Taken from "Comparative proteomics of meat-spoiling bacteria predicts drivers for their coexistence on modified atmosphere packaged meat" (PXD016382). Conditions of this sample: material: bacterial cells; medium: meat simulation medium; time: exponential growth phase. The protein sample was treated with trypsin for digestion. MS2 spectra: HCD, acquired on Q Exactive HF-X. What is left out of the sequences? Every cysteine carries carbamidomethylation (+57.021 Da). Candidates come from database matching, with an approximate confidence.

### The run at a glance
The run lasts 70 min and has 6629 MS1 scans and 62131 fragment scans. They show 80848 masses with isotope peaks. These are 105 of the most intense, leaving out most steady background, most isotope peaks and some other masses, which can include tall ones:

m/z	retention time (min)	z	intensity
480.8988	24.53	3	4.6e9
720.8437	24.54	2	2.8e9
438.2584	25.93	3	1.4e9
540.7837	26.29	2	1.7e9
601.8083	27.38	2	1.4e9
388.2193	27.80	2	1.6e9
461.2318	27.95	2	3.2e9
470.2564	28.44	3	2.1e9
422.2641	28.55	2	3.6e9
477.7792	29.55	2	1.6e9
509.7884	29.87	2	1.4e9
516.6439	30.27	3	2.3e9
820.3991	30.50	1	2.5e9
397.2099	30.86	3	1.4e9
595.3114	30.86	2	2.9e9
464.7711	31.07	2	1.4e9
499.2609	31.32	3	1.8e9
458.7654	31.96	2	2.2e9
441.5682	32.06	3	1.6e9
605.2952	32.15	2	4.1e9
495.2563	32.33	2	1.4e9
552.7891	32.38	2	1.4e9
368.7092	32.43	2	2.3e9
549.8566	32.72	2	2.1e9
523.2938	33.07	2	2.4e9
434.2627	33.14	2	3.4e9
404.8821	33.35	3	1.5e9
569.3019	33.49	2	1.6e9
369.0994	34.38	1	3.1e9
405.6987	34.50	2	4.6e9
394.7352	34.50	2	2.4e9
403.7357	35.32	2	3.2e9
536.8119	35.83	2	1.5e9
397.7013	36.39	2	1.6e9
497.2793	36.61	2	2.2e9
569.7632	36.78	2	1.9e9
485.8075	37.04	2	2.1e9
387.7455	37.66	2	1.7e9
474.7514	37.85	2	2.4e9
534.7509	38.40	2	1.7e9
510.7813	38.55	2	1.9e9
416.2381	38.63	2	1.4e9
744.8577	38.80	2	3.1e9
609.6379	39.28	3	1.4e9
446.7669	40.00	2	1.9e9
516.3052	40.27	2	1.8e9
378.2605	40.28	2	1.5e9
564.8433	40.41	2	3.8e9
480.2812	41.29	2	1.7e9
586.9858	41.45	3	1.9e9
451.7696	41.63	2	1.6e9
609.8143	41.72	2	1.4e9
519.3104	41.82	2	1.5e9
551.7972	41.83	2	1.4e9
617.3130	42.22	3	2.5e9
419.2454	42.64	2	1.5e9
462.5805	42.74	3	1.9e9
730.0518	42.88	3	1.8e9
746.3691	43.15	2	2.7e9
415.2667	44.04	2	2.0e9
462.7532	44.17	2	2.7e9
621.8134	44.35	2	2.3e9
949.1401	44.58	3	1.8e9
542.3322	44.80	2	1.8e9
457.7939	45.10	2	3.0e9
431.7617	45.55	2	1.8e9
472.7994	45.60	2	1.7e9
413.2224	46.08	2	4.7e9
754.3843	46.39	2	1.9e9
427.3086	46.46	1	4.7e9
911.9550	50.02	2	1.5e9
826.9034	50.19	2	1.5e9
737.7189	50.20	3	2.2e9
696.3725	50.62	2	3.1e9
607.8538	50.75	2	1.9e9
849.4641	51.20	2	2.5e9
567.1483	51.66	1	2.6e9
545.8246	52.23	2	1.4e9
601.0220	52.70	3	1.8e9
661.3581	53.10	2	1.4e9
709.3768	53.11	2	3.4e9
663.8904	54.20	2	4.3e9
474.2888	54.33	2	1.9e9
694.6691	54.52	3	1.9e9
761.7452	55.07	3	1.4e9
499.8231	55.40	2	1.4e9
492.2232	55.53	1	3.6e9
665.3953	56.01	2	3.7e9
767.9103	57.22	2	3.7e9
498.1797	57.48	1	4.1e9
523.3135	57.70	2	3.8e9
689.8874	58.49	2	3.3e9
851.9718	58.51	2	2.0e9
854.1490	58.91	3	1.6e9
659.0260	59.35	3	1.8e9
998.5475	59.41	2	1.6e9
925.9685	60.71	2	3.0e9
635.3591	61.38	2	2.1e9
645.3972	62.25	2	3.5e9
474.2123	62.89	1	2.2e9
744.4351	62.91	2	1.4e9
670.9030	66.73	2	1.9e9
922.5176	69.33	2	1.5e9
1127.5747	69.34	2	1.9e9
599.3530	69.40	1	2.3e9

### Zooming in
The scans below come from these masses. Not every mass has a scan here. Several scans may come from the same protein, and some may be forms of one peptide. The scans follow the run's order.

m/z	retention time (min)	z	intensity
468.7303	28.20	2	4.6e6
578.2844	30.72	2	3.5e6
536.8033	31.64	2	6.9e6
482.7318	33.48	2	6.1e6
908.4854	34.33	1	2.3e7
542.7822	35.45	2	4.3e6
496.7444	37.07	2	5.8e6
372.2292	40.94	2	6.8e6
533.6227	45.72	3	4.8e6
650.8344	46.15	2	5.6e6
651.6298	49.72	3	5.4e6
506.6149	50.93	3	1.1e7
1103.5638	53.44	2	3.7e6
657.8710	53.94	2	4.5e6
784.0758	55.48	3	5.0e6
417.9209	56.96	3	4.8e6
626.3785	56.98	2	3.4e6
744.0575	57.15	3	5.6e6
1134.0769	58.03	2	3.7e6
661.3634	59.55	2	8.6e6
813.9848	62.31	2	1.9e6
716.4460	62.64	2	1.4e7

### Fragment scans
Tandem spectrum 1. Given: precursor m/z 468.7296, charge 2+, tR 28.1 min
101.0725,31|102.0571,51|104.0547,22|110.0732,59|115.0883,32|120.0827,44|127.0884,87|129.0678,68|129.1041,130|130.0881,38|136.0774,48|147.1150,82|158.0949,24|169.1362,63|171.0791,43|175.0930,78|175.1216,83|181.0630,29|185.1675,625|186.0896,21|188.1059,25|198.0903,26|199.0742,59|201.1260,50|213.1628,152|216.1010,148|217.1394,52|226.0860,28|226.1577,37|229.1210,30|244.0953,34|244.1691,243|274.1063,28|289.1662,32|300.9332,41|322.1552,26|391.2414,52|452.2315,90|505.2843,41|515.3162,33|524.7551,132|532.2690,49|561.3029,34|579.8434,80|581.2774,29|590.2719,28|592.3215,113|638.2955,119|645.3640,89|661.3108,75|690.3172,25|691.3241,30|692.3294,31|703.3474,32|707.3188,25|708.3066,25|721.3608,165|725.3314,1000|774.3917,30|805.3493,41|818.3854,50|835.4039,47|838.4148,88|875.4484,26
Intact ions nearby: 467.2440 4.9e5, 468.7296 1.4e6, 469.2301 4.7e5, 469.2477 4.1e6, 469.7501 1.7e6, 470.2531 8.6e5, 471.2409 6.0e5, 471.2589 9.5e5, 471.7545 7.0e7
Annotated peaks:
y(1): 147.1150
y(2): 244.1691
y(3): 391.2414
y(4): 505.2843
y(5): 592.3215
y(6): 721.3608
y(7): 835.4039
b(2): 216.1010
y(1)-H2O: 129.1041
y(1)-NH3: 130.0881
y(2)-H2O: 226.1577
y(6)-H2O: 703.3474
y(7)-NH3: 818.3854
b(2)-H2O: 198.0903
b(2)-NH3: 199.0742
a(2): 188.1059
imm. E: 102.0571
imm. F: 120.0827
Ranking: {"TNESNFPK": "99%"}
Another precursor seems to contribute: VISGEYGGR [z=2] - y(1) 175.1216, b(2) 213.1628, y(3) 289.1662, y(4) 452.2315, y(5) 581.2774, y(6) 638.2955, y(7) 725.3314, y(8) 838.4148

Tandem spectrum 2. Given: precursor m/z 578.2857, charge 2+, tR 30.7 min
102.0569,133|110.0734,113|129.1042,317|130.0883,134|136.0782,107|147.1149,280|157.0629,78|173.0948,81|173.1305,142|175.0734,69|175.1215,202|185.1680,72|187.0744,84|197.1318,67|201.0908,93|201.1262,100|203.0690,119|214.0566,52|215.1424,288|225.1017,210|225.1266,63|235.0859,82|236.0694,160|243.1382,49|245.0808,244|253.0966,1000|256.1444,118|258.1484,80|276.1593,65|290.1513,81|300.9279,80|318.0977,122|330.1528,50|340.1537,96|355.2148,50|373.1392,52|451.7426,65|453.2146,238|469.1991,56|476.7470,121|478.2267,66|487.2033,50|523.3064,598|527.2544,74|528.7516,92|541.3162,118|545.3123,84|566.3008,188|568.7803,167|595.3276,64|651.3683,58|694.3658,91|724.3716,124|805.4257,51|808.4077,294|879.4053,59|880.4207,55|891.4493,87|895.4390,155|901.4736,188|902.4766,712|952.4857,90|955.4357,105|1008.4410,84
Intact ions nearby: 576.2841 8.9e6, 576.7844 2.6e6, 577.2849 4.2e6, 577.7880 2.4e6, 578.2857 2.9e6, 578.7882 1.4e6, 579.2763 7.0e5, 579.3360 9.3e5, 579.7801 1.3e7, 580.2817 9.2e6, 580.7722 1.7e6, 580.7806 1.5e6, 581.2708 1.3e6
Annotated peaks:
y(1): 175.1215
y(2): 290.1513
y(3): 453.2146
y(4): 566.3008
y(5): 694.3658
y(6): 808.4077
y(7): 955.4357
y(7) 2+: 478.2267
y(8) 2+: 528.7516
b(2): 201.1262
y(7)-CH4SO: 891.4493
b(3)-H2O: 330.1528
a(2): 173.1305
imm. Y: 136.0782
Ranking: {"VTM(ox)NQIYDR": "99%"}

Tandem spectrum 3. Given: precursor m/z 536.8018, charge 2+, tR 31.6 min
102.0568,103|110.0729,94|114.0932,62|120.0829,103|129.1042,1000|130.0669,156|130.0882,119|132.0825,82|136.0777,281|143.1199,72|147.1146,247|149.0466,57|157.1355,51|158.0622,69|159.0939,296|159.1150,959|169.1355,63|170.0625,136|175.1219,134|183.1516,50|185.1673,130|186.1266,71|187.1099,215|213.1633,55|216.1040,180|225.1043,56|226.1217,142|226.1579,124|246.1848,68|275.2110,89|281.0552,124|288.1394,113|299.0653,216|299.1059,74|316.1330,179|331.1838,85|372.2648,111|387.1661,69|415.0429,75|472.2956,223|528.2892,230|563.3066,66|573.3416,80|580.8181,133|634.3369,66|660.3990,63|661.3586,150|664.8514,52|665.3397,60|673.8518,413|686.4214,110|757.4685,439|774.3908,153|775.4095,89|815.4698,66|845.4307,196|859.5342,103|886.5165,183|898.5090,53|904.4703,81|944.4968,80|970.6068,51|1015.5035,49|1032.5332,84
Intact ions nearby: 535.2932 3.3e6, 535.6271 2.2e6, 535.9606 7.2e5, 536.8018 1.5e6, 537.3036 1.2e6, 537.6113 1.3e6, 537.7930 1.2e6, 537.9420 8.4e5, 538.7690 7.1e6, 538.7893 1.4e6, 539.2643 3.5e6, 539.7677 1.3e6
Annotated peaks:
y(1): 147.1146
y(2): 275.2110
y(3): 372.2648
y(5): 573.3416
y(6): 686.4214
y(7): 757.4685
y(8): 886.5165
b(2): 316.1330
y(1)-H2O: 129.1042
y(1)-NH3: 130.0882
a(2): 288.1394
precursor-NH3 2+: 528.2892
imm. E: 102.0568
imm. W: 159.0939
Ranking: {"WEALSNPKK": "99%"}

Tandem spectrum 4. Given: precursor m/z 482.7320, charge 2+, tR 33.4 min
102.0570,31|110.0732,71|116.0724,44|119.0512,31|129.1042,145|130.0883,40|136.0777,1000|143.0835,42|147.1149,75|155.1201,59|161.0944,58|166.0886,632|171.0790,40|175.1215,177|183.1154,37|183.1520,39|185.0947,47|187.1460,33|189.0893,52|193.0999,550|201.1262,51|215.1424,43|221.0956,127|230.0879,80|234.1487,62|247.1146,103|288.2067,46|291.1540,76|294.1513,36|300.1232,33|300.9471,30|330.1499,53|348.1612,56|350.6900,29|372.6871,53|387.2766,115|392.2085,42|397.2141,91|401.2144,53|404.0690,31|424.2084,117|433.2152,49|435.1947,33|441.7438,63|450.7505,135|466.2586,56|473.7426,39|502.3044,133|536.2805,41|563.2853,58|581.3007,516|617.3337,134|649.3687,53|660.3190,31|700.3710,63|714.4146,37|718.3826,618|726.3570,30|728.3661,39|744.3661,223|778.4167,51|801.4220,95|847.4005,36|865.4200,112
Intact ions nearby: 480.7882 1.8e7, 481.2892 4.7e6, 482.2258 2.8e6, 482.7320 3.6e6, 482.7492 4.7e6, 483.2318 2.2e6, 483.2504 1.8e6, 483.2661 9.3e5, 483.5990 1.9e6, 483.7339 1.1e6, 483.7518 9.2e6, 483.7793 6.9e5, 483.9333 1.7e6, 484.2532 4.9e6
Annotated peaks:
y(1): 147.1149
y(2): 234.1487
y(3): 397.2141
y(5): 581.3007
y(5) 2+: 291.1540
y(6): 744.3661
y(6) 2+: 372.6871
b(2): 221.0956
y(1)-H2O: 129.1042
y(1)-NH3: 130.0883
y(5)-H2O: 563.2853
y(6)-H2O: 726.3570
a(2): 193.0999
int. PS: 185.0947
int. PSYS: 435.1947
imm. Y: 136.0777
Ranking: {"GYYPSYSK": "98%"}
Another precursor seems to contribute: VM(ox)TDDVIR [z=2] - y(1) 175.1215, b(2) 247.1146, y(2) 288.2067, b(3) 348.1612, y(3) 387.2766, y(4) 502.3044, y(5) 617.3337, y(6) 718.3826, y(7) 865.4200

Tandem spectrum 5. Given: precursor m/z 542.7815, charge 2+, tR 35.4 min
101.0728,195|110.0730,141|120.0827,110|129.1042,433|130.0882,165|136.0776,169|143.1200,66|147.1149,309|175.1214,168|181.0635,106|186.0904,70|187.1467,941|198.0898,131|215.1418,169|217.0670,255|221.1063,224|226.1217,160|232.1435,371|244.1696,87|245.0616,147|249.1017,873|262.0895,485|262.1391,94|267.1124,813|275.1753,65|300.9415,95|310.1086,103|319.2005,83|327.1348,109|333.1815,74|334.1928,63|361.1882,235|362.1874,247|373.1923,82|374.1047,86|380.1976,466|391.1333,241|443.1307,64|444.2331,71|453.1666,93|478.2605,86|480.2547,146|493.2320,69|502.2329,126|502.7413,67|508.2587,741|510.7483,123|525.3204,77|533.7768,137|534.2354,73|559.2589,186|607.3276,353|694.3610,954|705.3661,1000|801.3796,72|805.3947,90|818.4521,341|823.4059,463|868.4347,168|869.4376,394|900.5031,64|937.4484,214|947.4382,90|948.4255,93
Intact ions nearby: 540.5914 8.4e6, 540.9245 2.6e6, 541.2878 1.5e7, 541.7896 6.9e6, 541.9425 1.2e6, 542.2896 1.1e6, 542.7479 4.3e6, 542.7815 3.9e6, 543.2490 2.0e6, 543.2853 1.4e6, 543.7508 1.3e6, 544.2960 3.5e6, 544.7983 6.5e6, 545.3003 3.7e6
Annotated peaks:
y(1): 147.1149
y(3): 333.1815
y(4): 480.2547
y(6): 705.3661
y(7): 818.4521
y(8) 2+: 478.2605
b(2): 267.1124
b(3): 380.1976
y(1)-H2O: 129.1042
y(1)-NH3: 130.0882
b(2)-H2O: 249.1017
b(3)-H2O: 362.1874
precursor-H2O 2+: 533.7768
int. PQF: 373.1923
int. PQFA: 444.2331
int. PQFAD: 559.2589
imm. Q: 101.0728
imm. H: 110.0730
imm. F: 120.0827
Ranking: {"EHLPQFADK": "99%"}
Another precursor seems to contribute: M(ox)NESVFEGR [z=2] - y(1) 175.1214, y(2) 232.1435, b(2) 262.0895, y(3) 361.1882, b(3) 391.1333, y(4) 508.2587, y(5) 607.3276, y(6) 694.3610, y(7) 823.4059, y(8) 937.4484

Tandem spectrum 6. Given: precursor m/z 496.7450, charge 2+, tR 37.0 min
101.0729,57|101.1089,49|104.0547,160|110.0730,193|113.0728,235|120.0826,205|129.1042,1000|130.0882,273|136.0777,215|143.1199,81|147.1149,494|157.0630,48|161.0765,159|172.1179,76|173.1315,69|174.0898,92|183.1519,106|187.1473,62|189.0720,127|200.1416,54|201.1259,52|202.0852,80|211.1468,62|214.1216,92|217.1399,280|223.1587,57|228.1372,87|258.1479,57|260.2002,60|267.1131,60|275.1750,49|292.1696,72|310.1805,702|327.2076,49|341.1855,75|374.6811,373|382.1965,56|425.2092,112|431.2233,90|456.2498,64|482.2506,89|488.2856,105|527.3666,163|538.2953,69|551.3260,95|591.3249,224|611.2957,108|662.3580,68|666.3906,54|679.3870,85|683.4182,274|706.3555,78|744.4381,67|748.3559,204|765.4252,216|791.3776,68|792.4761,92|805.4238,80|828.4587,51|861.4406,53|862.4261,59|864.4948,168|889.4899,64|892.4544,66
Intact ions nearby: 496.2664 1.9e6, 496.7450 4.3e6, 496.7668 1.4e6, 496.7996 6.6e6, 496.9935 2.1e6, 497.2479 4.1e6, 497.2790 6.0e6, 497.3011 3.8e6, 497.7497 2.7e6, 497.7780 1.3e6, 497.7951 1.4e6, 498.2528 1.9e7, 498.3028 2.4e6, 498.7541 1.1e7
Annotated peaks:
y(1): 147.1149
y(4): 482.2506
y(5): 611.2957
y(6): 748.3559
y(6) 2+: 374.6811
y(7): 861.4406
y(7) 2+: 431.2233
b(3): 382.1965
y(1)-H2O: 129.1042
y(1)-NH3: 130.0882
a(2): 217.1399
imm. K: 101.1089
imm. M: 104.0547
imm. H: 110.0730
imm. F: 120.0826
Ranking: {"MLHEMGFK": "99%"}
Another precursor seems to contribute: KVNLIDYK [z=2] - y(2) 310.1805, y(3) 425.2092, y(4) 538.2953, b(6) 683.4182, y(6) 765.4252, y(7) 864.4948

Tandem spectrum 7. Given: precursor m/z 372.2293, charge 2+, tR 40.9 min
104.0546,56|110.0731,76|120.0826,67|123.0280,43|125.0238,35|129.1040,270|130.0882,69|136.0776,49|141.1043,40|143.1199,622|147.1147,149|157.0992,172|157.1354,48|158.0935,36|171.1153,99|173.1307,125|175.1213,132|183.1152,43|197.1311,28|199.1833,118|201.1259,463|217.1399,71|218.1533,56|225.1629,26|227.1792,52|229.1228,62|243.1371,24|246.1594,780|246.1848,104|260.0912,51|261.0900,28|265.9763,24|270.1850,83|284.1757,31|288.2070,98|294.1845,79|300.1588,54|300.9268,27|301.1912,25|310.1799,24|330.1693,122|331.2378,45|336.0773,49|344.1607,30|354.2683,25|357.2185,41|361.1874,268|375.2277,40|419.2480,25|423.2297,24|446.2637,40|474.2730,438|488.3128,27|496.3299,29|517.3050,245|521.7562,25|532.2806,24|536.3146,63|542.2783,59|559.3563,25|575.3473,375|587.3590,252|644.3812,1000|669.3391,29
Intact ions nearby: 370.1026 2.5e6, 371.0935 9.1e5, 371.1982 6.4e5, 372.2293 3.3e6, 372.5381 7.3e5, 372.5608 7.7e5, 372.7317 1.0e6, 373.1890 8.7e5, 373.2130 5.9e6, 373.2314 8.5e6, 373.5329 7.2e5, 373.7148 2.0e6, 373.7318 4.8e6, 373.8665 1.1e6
Annotated peaks:
y(1): 175.1213
y(2): 246.1594
y(3): 361.1874
y(4): 474.2730
y(5): 587.3590
y(5) 2+: 294.1845
y(6): 644.3812
b(2): 157.0992
b(3): 270.1850
y(1)-NH3: 158.0935
y(3)-NH3: 344.1607
a(2): 129.1040
int. GL-CO: 143.1199
int. GL: 171.1153
int. LL-CO: 199.1833
int. LD-CO: 201.1259
int. LL: 227.1792
int. LD: 229.1228
int. LDA: 300.1588
Ranking: {"VGLLDAR": "99%"}

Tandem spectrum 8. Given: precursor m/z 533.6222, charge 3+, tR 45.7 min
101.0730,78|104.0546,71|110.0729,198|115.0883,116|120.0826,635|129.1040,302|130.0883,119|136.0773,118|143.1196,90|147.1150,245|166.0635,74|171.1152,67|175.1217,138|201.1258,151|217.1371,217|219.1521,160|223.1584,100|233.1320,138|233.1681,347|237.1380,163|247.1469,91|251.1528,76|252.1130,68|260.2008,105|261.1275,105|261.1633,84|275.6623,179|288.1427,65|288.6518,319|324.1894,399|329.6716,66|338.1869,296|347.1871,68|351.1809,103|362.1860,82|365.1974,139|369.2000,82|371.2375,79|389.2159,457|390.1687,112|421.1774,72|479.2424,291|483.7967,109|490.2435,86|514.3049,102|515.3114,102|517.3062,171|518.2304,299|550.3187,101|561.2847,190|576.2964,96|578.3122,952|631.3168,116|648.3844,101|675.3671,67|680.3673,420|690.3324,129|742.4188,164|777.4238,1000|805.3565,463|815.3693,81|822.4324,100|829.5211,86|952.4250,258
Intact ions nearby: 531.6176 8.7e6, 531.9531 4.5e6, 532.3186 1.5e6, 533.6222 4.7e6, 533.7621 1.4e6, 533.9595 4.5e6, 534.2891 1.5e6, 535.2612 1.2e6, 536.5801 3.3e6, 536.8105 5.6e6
Annotated peaks:
y(1): 147.1150
y(2): 260.2008
y(4): 517.3062
y(5): 680.3673
y(6): 777.4238
y(6) 2+: 389.2159
b(3): 365.1974
b(4): 479.2424
b(5): 578.3122
b(6): 675.3671
b(6) 2+: 338.1869
b(7): 822.4324
y(1)-H2O: 129.1040
y(1)-NH3: 130.0883
y(3)-NH3: 371.2375
b(3)-H2O: 347.1871
b(5)-NH3: 561.2847
b(6)-NH3 2+: 329.6716
a(5): 550.3187
int. IH-CO: 223.1584
int. PY-CO: 233.1320
int. IH: 251.1528
int. HN: 252.1130
int. PY: 261.1275
int. HNV: 351.1809
int. PYE: 390.1687
int. YEQ: 421.1774
int. PYEQ: 518.2304
int. PYEQI: 631.3168
imm. Q: 101.0730
imm. H: 110.0729
imm. F: 120.0826
imm. Y: 136.0773
Ranking: {"NIHNVPFPYEQIK": "99%"}
Another precursor seems to contribute: IFDEAWER [z=2] - y(1) 175.1217, b(2) 261.1633, y(3) 490.2435, y(5) 690.3324, y(6) 805.3565, y(7) 952.4250

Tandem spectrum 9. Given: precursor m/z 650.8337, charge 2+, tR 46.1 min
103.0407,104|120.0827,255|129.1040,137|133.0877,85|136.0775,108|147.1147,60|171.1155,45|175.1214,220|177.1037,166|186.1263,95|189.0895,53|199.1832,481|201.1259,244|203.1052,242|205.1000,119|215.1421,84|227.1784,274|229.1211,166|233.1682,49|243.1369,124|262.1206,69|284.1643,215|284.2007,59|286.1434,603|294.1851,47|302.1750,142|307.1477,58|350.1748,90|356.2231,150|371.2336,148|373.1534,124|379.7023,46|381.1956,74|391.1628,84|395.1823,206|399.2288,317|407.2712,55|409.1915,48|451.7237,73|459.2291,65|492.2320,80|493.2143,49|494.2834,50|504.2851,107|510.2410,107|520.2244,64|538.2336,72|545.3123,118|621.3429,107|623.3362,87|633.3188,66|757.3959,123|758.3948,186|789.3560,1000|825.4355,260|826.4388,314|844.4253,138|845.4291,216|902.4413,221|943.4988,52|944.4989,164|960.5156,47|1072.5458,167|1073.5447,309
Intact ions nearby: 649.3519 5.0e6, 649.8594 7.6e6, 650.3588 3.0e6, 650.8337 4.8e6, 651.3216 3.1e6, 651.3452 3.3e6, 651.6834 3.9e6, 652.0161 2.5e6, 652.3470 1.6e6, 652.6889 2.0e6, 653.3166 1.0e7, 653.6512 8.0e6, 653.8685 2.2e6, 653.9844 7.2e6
Annotated peaks:
y(1): 175.1214
y(6): 789.3560
y(6) 2+: 395.1823
y(7): 902.4413
y(7) 2+: 451.7237
y(9): 1072.5458
b(2): 229.1211
b(3): 286.1434
b(4): 399.2288
a(2): 201.1259
a(4): 371.2336
int. LGL: 284.2007
imm. Y: 136.0775
Ranking: {"DLGLLPCGYHR": "98%"}

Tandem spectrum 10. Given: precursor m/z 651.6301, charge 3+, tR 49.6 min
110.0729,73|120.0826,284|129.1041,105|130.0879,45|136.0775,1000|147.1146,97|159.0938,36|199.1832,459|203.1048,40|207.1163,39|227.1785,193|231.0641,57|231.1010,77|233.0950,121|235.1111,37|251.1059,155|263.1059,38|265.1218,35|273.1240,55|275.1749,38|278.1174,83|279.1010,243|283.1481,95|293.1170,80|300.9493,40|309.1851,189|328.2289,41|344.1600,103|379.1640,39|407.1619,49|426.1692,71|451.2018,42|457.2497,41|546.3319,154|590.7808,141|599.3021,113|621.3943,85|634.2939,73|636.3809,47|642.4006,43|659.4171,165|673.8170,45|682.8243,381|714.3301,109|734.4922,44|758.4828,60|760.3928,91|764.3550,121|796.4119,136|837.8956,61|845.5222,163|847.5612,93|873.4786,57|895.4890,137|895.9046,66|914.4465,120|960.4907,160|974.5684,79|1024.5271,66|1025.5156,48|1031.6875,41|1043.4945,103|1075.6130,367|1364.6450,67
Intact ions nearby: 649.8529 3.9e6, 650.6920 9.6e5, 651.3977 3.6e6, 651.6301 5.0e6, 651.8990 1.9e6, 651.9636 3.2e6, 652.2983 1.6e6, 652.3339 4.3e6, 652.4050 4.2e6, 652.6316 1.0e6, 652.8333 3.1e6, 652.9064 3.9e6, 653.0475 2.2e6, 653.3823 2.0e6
Annotated peaks:
y(4): 599.3021
y(5): 714.3301
y(7): 914.4465
y(8): 1043.4945
y(9) 2+: 590.7808
y(10) 2+: 634.2939
y(11): 1364.6450
y(11) 2+: 682.8243
y(12) 2+: 764.3550
y(13) 2+: 837.8956
b(2): 279.1010
b(3): 426.1692
y(11)-H2O 2+: 673.8170
a(2): 251.1059
int. DF-CO: 235.1111
int. DF: 263.1059
int. YN: 278.1174
int. PSHE: 451.2018
imm. H: 110.0729
imm. F: 120.0826
imm. Y: 136.0775
Ranking: {"YDFYPSHESIDFYNR": "99%"}
Another precursor seems to contribute: LITESVIGTIQK [z=2] - y(1) 147.1146, b(2) 227.1785, y(2) 275.1749, b(3) 328.2289, y(5) 546.3319, y(6) 659.4171, y(7) 758.4828, y(8) 845.5222, y(9) 974.5684, y(10) 1075.6130

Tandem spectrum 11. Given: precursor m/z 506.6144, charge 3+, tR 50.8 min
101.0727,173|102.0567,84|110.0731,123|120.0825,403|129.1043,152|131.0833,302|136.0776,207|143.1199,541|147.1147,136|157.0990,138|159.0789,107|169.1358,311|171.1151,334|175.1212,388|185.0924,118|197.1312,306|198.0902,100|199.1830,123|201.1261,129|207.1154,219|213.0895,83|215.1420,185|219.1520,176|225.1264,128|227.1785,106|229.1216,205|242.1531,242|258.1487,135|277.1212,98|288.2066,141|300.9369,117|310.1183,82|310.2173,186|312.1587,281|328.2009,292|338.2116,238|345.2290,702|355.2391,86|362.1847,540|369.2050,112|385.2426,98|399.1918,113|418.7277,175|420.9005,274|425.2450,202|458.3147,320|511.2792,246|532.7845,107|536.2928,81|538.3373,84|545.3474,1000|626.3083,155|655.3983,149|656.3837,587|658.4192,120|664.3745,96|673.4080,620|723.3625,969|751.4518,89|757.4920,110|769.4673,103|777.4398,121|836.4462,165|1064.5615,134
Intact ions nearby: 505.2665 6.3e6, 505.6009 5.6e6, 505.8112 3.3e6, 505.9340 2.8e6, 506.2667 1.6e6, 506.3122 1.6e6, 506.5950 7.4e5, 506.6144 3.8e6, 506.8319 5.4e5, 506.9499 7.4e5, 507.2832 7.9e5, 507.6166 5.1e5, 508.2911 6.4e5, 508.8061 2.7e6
Annotated peaks:
y(1): 175.1212
y(3): 369.2050
y(5): 511.2792
y(6): 626.3083
y(7): 723.3625
y(7) 2+: 362.1847
y(8): 836.4462
y(8) 2+: 418.7277
y(10): 1064.5615
y(10) 2+: 532.7845
y(12) 3+: 420.9005
b(2): 171.1151
b(3): 258.1487
b(7)-H2O: 664.3745
a(2): 143.1199
int. PVD: 312.1587
int. SPVD: 399.1918
int. PVDI: 425.2450
imm. H: 110.0731
Ranking: {"GLSPVDILPDAAHGR": "99%"}

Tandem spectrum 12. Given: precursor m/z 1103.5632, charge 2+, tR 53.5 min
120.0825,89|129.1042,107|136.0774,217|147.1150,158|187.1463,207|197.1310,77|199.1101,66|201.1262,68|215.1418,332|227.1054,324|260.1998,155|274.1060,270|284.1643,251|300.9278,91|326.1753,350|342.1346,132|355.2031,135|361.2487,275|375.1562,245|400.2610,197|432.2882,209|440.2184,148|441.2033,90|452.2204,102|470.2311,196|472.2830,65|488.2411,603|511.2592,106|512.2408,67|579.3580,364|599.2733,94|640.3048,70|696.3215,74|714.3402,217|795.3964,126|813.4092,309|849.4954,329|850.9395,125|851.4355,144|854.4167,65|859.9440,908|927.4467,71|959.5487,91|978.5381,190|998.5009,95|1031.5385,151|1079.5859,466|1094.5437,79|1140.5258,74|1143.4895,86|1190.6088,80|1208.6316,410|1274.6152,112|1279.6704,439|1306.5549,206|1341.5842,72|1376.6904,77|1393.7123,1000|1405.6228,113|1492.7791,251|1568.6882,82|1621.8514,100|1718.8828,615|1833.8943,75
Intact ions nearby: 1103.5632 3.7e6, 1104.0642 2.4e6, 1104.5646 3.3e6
Annotated peaks:
y(1): 147.1150
y(2): 260.1998
y(3): 361.2487
y(4): 432.2882
y(5): 579.3580
y(8): 849.4954
y(9): 978.5381
y(10): 1079.5859
y(11): 1208.6316
y(12): 1279.6704
y(13): 1393.7123
y(14): 1492.7791
y(16): 1718.8828
y(16) 2+: 859.9440
y(17): 1833.8943
b(2): 215.1418
b(5): 488.2411
b(7): 714.3402
b(8): 813.4092
b(9): 927.4467
b(10): 998.5009
y(1)-H2O: 129.1042
y(13)-NH3: 1376.6904
y(16)-H2O 2+: 850.9395
y(16)-NH3 2+: 851.4355
b(2)-H2O: 197.1310
b(3)-H2O: 284.1643
b(4)-H2O: 355.2031
b(5)-H2O: 470.2311
b(8)-H2O: 795.3964
a(2): 187.1463
int. PE-CO: 199.1101
int. PE: 227.1054
int. SAD: 274.1060
int. PEV: 326.1753
int. DPE: 342.1346
int. TSAD: 375.1562
int. PEVN: 440.2184
int. DPEV: 441.2033
int. PEVNA: 511.2592
int. PEVNAE: 640.3048
imm. F: 120.0825
Ranking: {"LTSADPEVNAETEGNVFATLK": "99%"}

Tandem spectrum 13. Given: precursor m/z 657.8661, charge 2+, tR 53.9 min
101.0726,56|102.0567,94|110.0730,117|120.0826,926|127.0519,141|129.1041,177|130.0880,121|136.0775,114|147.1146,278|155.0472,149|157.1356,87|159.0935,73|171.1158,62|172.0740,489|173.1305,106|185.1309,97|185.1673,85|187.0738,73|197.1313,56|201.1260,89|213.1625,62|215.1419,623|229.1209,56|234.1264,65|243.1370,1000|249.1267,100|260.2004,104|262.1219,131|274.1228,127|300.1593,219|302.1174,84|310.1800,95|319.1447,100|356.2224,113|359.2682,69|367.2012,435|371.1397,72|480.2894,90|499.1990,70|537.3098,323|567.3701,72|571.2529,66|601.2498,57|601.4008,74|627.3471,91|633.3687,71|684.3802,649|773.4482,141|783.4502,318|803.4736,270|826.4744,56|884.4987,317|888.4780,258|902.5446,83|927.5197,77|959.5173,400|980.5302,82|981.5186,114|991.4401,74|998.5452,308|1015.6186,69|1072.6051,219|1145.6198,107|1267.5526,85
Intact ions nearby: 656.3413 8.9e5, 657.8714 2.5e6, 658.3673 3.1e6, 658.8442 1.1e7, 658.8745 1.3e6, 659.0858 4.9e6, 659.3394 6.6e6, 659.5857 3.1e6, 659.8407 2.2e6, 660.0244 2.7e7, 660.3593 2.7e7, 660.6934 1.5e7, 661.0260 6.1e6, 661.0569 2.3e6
Annotated peaks:
y(1): 147.1146
y(2): 260.2004
y(3): 359.2682
y(5): 601.4008
y(7): 773.4482
y(8): 888.4780
y(9): 959.5173
y(10): 1072.6051
b(2): 243.1370
b(3): 356.2224
y(1)-H2O: 129.1041
y(1)-NH3: 130.0880
a(2): 215.1419
int. IAD: 300.1593
imm. E: 102.0567
Ranking: {"LEIADGDLEVLK": "90%"}
Another precursor seems to contribute: GNFNTVFGIGYK [z=2] - b(2) 172.0740, y(2) 310.1800, b(3) 319.1447, y(3) 367.2012, y(4) 480.2894, y(5) 537.3098, y(6) 684.3802, y(7) 783.4502, y(8) 884.4987, y(9) 998.5452, y(10) 1145.6198

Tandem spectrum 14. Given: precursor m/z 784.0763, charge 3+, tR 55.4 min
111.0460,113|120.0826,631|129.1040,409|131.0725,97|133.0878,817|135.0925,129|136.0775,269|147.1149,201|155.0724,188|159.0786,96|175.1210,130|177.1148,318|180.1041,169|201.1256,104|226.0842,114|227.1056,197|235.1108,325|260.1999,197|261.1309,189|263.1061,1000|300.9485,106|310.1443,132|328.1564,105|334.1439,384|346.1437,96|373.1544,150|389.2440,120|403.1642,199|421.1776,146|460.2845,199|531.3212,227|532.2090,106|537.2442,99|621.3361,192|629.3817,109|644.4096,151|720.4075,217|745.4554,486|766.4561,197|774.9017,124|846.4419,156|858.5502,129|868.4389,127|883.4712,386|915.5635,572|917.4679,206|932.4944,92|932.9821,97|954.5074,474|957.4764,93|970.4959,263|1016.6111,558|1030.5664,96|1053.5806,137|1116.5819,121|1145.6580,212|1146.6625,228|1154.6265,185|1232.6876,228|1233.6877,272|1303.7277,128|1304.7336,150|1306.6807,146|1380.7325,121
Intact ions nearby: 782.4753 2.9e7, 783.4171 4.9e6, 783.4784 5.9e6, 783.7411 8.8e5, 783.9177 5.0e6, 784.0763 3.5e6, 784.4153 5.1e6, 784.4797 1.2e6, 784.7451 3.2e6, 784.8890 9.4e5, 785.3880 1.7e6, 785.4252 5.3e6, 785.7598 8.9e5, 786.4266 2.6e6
Annotated peaks:
y(1): 147.1149
y(5): 621.3361
y(6): 720.4075
y(7): 883.4712
y(8): 954.5074
y(9): 1053.5806
y(10): 1154.6265
y(12): 1380.7325
b(8): 970.4959
y(1)-H2O: 129.1040
y(2)-NH3: 261.1309
imm. Y: 136.0775
Ranking: {"IKDIEENQPETVAYVTELMK": "90%"}

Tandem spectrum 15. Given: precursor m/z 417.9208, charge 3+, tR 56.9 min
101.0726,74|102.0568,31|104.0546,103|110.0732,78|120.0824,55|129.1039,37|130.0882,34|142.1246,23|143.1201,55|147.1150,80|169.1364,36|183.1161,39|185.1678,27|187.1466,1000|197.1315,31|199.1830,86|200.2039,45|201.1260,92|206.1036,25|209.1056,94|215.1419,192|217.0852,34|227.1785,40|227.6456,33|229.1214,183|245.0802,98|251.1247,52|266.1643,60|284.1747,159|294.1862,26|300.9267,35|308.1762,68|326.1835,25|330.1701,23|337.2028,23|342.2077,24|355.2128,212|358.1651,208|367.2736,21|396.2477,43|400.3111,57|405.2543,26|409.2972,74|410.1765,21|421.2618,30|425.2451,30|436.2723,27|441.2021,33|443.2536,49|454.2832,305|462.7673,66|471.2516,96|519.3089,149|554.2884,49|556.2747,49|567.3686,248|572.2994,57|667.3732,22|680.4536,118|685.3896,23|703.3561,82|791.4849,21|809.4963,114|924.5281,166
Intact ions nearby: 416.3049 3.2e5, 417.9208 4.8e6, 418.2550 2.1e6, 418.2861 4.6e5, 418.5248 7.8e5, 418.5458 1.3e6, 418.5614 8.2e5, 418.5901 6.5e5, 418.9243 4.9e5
Annotated peaks:
y(1): 147.1150
y(2): 284.1747
y(3): 355.2128
y(4): 454.2832
y(4) 2+: 227.6456
y(5): 567.3686
y(6): 680.4536
y(7): 809.4963
y(7) 2+: 405.2543
y(8): 924.5281
y(8) 2+: 462.7673
y(9) 2+: 519.3089
b(2): 215.1419
b(4): 443.2536
b(5): 572.2994
b(6): 685.3896
y(1)-H2O: 129.1039
y(1)-NH3: 130.0882
y(2)-H2O: 266.1643
y(3)-H2O: 337.2028
y(4)-H2O: 436.2723
y(7)-H2O: 791.4849
y(7)-H2O 2+: 396.2477
b(2)-H2O: 197.1315
b(4)-H2O: 425.2451
b(5)-H2O: 554.2884
b(6)-H2O: 667.3732
a(2): 187.1466
int. LL-CO: 199.1830
int. LD-CO: 201.1260
int. AH: 209.1056
int. DE-CO: 217.0852
int. LL: 227.1785
int. LD: 229.1214
int. DE: 245.0802
int. VAH: 308.1762
int. LLD: 342.2077
int. LDE: 358.1651
int. LVAH: 421.2618
int. LLDE: 471.2516
imm. E: 102.0568
imm. H: 110.0732
Ranking: {"TLLDELLVAHK": "99%"}

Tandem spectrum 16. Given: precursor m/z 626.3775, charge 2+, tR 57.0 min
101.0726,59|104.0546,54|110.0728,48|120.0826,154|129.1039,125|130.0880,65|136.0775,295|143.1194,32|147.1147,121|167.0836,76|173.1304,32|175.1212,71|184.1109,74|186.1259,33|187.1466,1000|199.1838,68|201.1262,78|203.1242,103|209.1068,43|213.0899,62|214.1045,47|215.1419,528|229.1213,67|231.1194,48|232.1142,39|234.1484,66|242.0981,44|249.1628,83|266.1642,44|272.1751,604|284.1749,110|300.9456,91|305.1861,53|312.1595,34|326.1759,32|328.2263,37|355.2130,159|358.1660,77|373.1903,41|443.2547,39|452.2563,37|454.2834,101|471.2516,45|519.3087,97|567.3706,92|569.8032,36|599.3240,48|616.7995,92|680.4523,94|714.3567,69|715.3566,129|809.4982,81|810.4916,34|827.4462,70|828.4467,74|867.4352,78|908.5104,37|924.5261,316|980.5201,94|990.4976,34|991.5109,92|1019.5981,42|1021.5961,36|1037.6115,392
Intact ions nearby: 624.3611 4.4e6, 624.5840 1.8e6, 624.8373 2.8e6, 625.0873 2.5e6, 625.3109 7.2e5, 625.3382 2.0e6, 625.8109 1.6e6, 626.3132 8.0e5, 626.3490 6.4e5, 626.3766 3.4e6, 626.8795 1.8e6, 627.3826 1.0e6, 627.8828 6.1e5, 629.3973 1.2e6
The same neutral mass as scan 15, at another charge and at about the same time. Recurring here: scan 15's y(2), y(3), y(4), y(5), y(6), y(7), y(8) and y(9) 2+.
Annotated peaks:
y(1): 147.1147
y(2): 284.1749
y(3): 355.2130
y(4): 454.2834
y(5): 567.3706
y(6): 680.4523
y(7): 809.4982
y(8): 924.5261
y(9): 1037.6115
y(9) 2+: 519.3087
b(2): 215.1419
b(3): 328.2263
b(4): 443.2547
y(1)-H2O: 129.1039
y(1)-NH3: 130.0880
y(2)-H2O: 266.1642
y(9)-H2O: 1019.5981
a(2): 187.1466
int. LD-CO: 201.1262
int. AH: 209.1068
int. LD: 229.1213
int. LDE: 358.1660
int. LLDE: 471.2516
imm. H: 110.0728
Ranking: {"TLLDELLVAHK": "99%"}

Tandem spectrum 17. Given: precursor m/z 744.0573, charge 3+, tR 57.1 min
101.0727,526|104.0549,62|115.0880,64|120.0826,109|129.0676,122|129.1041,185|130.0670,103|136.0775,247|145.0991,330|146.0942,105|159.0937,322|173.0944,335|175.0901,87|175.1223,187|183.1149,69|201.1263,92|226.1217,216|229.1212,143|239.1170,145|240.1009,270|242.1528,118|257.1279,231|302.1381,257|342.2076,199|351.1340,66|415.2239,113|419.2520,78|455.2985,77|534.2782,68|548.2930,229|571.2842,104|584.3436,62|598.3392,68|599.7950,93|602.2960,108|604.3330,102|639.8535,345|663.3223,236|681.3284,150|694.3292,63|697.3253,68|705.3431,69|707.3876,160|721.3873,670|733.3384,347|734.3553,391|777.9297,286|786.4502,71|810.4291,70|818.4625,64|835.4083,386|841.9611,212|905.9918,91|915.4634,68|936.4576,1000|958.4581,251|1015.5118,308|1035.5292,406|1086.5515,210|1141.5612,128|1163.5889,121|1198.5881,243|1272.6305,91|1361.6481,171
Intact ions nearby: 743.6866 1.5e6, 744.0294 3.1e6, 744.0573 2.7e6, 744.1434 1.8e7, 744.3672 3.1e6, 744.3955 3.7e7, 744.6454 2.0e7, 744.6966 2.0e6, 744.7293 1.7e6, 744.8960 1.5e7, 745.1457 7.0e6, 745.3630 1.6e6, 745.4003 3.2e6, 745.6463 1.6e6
Annotated peaks:
y(8): 915.4634
y(10): 1141.5612
y(10) 2+: 571.2842
y(11): 1198.5881
y(11) 2+: 599.7950
y(12): 1361.6481
y(12) 2+: 681.3284
b(2): 173.0944
b(3): 302.1381
b(4): 415.2239
y(1)-H2O: 129.1041
a(2): 145.0991
imm. Y: 136.0775
Ranking: {"TAELIDLIYGPESNTESHLK": "90%"}

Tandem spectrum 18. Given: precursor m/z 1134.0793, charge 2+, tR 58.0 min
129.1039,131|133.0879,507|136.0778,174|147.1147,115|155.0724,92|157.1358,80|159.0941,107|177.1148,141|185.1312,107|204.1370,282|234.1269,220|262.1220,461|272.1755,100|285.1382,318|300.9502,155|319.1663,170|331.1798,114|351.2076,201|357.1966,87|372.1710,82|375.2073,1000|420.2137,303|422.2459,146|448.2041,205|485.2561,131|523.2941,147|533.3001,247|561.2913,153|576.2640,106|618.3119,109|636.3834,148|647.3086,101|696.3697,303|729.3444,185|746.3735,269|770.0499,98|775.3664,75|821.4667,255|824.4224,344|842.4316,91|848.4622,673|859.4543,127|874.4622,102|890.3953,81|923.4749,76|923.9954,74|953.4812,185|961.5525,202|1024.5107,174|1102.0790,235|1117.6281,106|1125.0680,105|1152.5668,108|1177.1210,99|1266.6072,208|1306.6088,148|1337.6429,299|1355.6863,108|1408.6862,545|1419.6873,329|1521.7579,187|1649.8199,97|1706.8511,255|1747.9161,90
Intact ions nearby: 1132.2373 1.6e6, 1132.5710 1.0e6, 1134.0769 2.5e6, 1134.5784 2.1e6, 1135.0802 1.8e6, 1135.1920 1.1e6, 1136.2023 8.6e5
Annotated peaks:
y(1): 147.1147
y(2): 204.1370
y(3): 319.1663
y(4): 420.2137
y(5): 533.3001
y(6): 696.3697
y(8): 824.4224
y(9): 953.4812
y(10): 1024.5107
y(11): 1152.5668
y(12): 1266.6072
y(13): 1337.6429
y(14): 1408.6862
y(15): 1521.7579
y(17): 1649.8199
y(18): 1706.8511
b(2): 262.1220
b(3): 375.2073
b(4): 561.2913
b(5): 618.3119
b(7): 746.3735
b(8): 859.4543
y(1)-H2O: 129.1039
b(3)-H2O: 357.1966
b(7)-NH3: 729.3444
b(8)-NH3: 842.4316
a(2): 234.1269
precursor-H2O 2+: 1125.0680
int. AI-CO: 157.1358
int. AI: 185.1312
int. WGGA: 372.1710
imm. Y: 136.0778
imm. W: 159.0941
Ranking: {"NFLWGGAIAANQAEGAYLTDGK": "99%"}

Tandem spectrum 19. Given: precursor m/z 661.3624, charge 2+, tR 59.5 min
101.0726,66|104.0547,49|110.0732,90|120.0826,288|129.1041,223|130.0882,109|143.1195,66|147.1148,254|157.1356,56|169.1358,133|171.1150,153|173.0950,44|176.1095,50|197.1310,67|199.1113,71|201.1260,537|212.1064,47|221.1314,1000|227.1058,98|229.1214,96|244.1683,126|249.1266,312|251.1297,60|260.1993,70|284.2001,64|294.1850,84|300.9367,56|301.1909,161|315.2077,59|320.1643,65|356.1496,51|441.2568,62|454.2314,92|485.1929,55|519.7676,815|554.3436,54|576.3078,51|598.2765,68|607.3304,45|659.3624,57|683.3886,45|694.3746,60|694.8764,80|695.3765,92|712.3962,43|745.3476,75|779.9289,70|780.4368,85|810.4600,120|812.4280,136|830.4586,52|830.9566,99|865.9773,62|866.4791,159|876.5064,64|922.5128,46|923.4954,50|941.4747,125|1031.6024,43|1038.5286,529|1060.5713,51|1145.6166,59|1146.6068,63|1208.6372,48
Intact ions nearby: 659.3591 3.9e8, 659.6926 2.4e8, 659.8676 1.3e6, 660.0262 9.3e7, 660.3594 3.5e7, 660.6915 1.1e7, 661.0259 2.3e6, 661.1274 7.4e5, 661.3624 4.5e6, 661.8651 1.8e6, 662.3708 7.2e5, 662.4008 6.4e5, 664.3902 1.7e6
Annotated peaks:
y(1): 147.1148
y(2): 294.1850
y(3): 441.2568
y(4): 554.3436
y(5): 683.3886
y(6): 812.4280
y(7): 941.4747
y(8): 1038.5286
y(8) 2+: 519.7676
y(9) 2+: 576.3078
y(10): 1208.6372
b(2): 171.1150
b(3): 284.2001
y(1)-H2O: 129.1041
y(1)-NH3: 130.0882
a(2): 143.1195
int. PEE: 356.1496
int. PEEE: 485.1929
int. PEEEL: 598.2765
int. PEEELF: 745.3476
imm. F: 120.0826
Ranking: {"LGLPEEELFFK": "99%"}

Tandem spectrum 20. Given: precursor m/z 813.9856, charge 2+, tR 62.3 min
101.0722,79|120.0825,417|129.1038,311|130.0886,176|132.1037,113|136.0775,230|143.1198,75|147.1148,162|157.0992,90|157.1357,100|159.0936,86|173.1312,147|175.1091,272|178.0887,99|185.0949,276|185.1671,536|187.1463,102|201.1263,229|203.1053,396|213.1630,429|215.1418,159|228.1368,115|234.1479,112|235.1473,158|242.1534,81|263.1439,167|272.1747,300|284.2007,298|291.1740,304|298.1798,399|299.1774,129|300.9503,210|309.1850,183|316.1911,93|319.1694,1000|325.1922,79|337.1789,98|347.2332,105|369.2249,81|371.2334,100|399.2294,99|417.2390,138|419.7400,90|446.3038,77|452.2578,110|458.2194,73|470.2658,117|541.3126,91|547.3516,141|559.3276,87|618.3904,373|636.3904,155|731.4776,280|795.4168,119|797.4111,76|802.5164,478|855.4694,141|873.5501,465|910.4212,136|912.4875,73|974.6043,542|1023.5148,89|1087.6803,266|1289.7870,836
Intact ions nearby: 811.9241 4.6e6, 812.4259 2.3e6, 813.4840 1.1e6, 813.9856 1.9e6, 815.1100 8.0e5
Annotated peaks: no ion series assigned
Ranking: not identified

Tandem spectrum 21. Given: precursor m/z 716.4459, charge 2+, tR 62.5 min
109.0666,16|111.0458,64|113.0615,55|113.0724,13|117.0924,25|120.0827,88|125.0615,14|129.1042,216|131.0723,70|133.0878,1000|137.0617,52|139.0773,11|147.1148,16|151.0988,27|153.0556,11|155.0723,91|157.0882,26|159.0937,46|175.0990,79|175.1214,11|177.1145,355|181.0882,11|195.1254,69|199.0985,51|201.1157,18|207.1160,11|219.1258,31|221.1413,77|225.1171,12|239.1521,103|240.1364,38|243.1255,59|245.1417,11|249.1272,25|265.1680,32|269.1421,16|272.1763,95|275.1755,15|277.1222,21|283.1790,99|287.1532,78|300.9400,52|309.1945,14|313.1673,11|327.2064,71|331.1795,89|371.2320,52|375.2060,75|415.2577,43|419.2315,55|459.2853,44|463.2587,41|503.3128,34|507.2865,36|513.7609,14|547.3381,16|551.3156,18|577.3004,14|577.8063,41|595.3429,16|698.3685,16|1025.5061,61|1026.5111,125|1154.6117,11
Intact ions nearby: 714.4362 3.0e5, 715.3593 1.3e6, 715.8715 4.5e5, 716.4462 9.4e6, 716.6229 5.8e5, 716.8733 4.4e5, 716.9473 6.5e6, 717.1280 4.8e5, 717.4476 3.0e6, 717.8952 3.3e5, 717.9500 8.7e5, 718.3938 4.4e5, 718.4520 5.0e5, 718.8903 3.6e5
Annotated peaks: no ion series assigned
Ranking: no peptide assigned

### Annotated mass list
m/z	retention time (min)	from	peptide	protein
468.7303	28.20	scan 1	TNESNFPK	6-phospho-beta-glucosidase (A0AAW9K2G9)
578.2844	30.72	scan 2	VTM(ox)NQIYDR	6-phospho-beta-glucosidase (A0AAW9K2G9)
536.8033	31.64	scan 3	WEALSNPKK	6-phospho-beta-glucosidase (A0AAW9K2G9)
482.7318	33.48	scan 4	GYYPSYSK	6-phospho-beta-glucosidase (A0AAW9K2G9)
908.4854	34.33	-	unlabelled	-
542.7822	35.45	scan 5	EHLPQFADK	6-phospho-beta-glucosidase (A0AAW9JV47)
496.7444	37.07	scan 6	MLHEMGFK	6-phospho-beta-glucosidase (A0AAW9K2G9)
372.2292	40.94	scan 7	VGLLDAR	6-phospho-beta-glucosidase (A0AAW9JV47)
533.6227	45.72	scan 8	NIHNVPFPYEQIK	6-phospho-beta-glucosidase (A0AAW9JV47)
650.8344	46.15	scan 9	DLGLLPCGYHR	6-phospho-beta-glucosidase (A0AAW9JV47)
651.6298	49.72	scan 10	YDFYPSHESIDFYNR	6-phospho-beta-glucosidase (A0AAW9K2G9)
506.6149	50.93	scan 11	GLSPVDILPDAAHGR	6-phospho-beta-glucosidase (A0AAW9K2G9)
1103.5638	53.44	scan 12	LTSADPEVNAETEGNVFATLK	6-phospho-beta-glucosidase (A0AAW9K2G9)
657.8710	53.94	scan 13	LEIADGDLEVLK	6-phospho-beta-glucosidase (A0AAW9K2G9)
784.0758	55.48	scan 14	IKDIEENQPETVAYVTELMK	6-phospho-beta-glucosidase (A0AAW9JV47)
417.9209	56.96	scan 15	TLLDELLVAHK	6-phospho-beta-glucosidase (A0AAW9JV47)
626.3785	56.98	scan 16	TLLDELLVAHK	6-phospho-beta-glucosidase (A0AAW9JV47)
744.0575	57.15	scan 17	TAELIDLIYGPESNTESHLK	6-phospho-beta-glucosidase (A0AAW9JV47)
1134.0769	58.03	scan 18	NFLWGGAIAANQAEGAYLTDGK	6-phospho-beta-glucosidase (A0AAW9K2G9)
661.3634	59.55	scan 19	LGLPEEELFFK	6-phospho-beta-glucosidase (A0AAW9JV47)
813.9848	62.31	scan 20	unlabelled	-
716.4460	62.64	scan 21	unlabelled	-

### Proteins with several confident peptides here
- Scans 1, 2, 3, 4, 6, 10, 11, 12, 13 and 18: 10 peptides of 6-phospho-beta-glucosidase (RAK27_03110, A0AAW9K2G9). These scans cover residues 2-55, 61-75, 82-89, 275-282, 292-303, 319-339 and 359-367 of its 478 residues.
- Scans 5, 7, 8, 9, 14, 15, 16, 17 and 19: 8 peptides of 6-phospho-beta-glucosidase (RAK27_10785, A0AAW9JV47). These scans cover residues 91-97, 187-197, 218-261 and 423-462 of its 464 residues.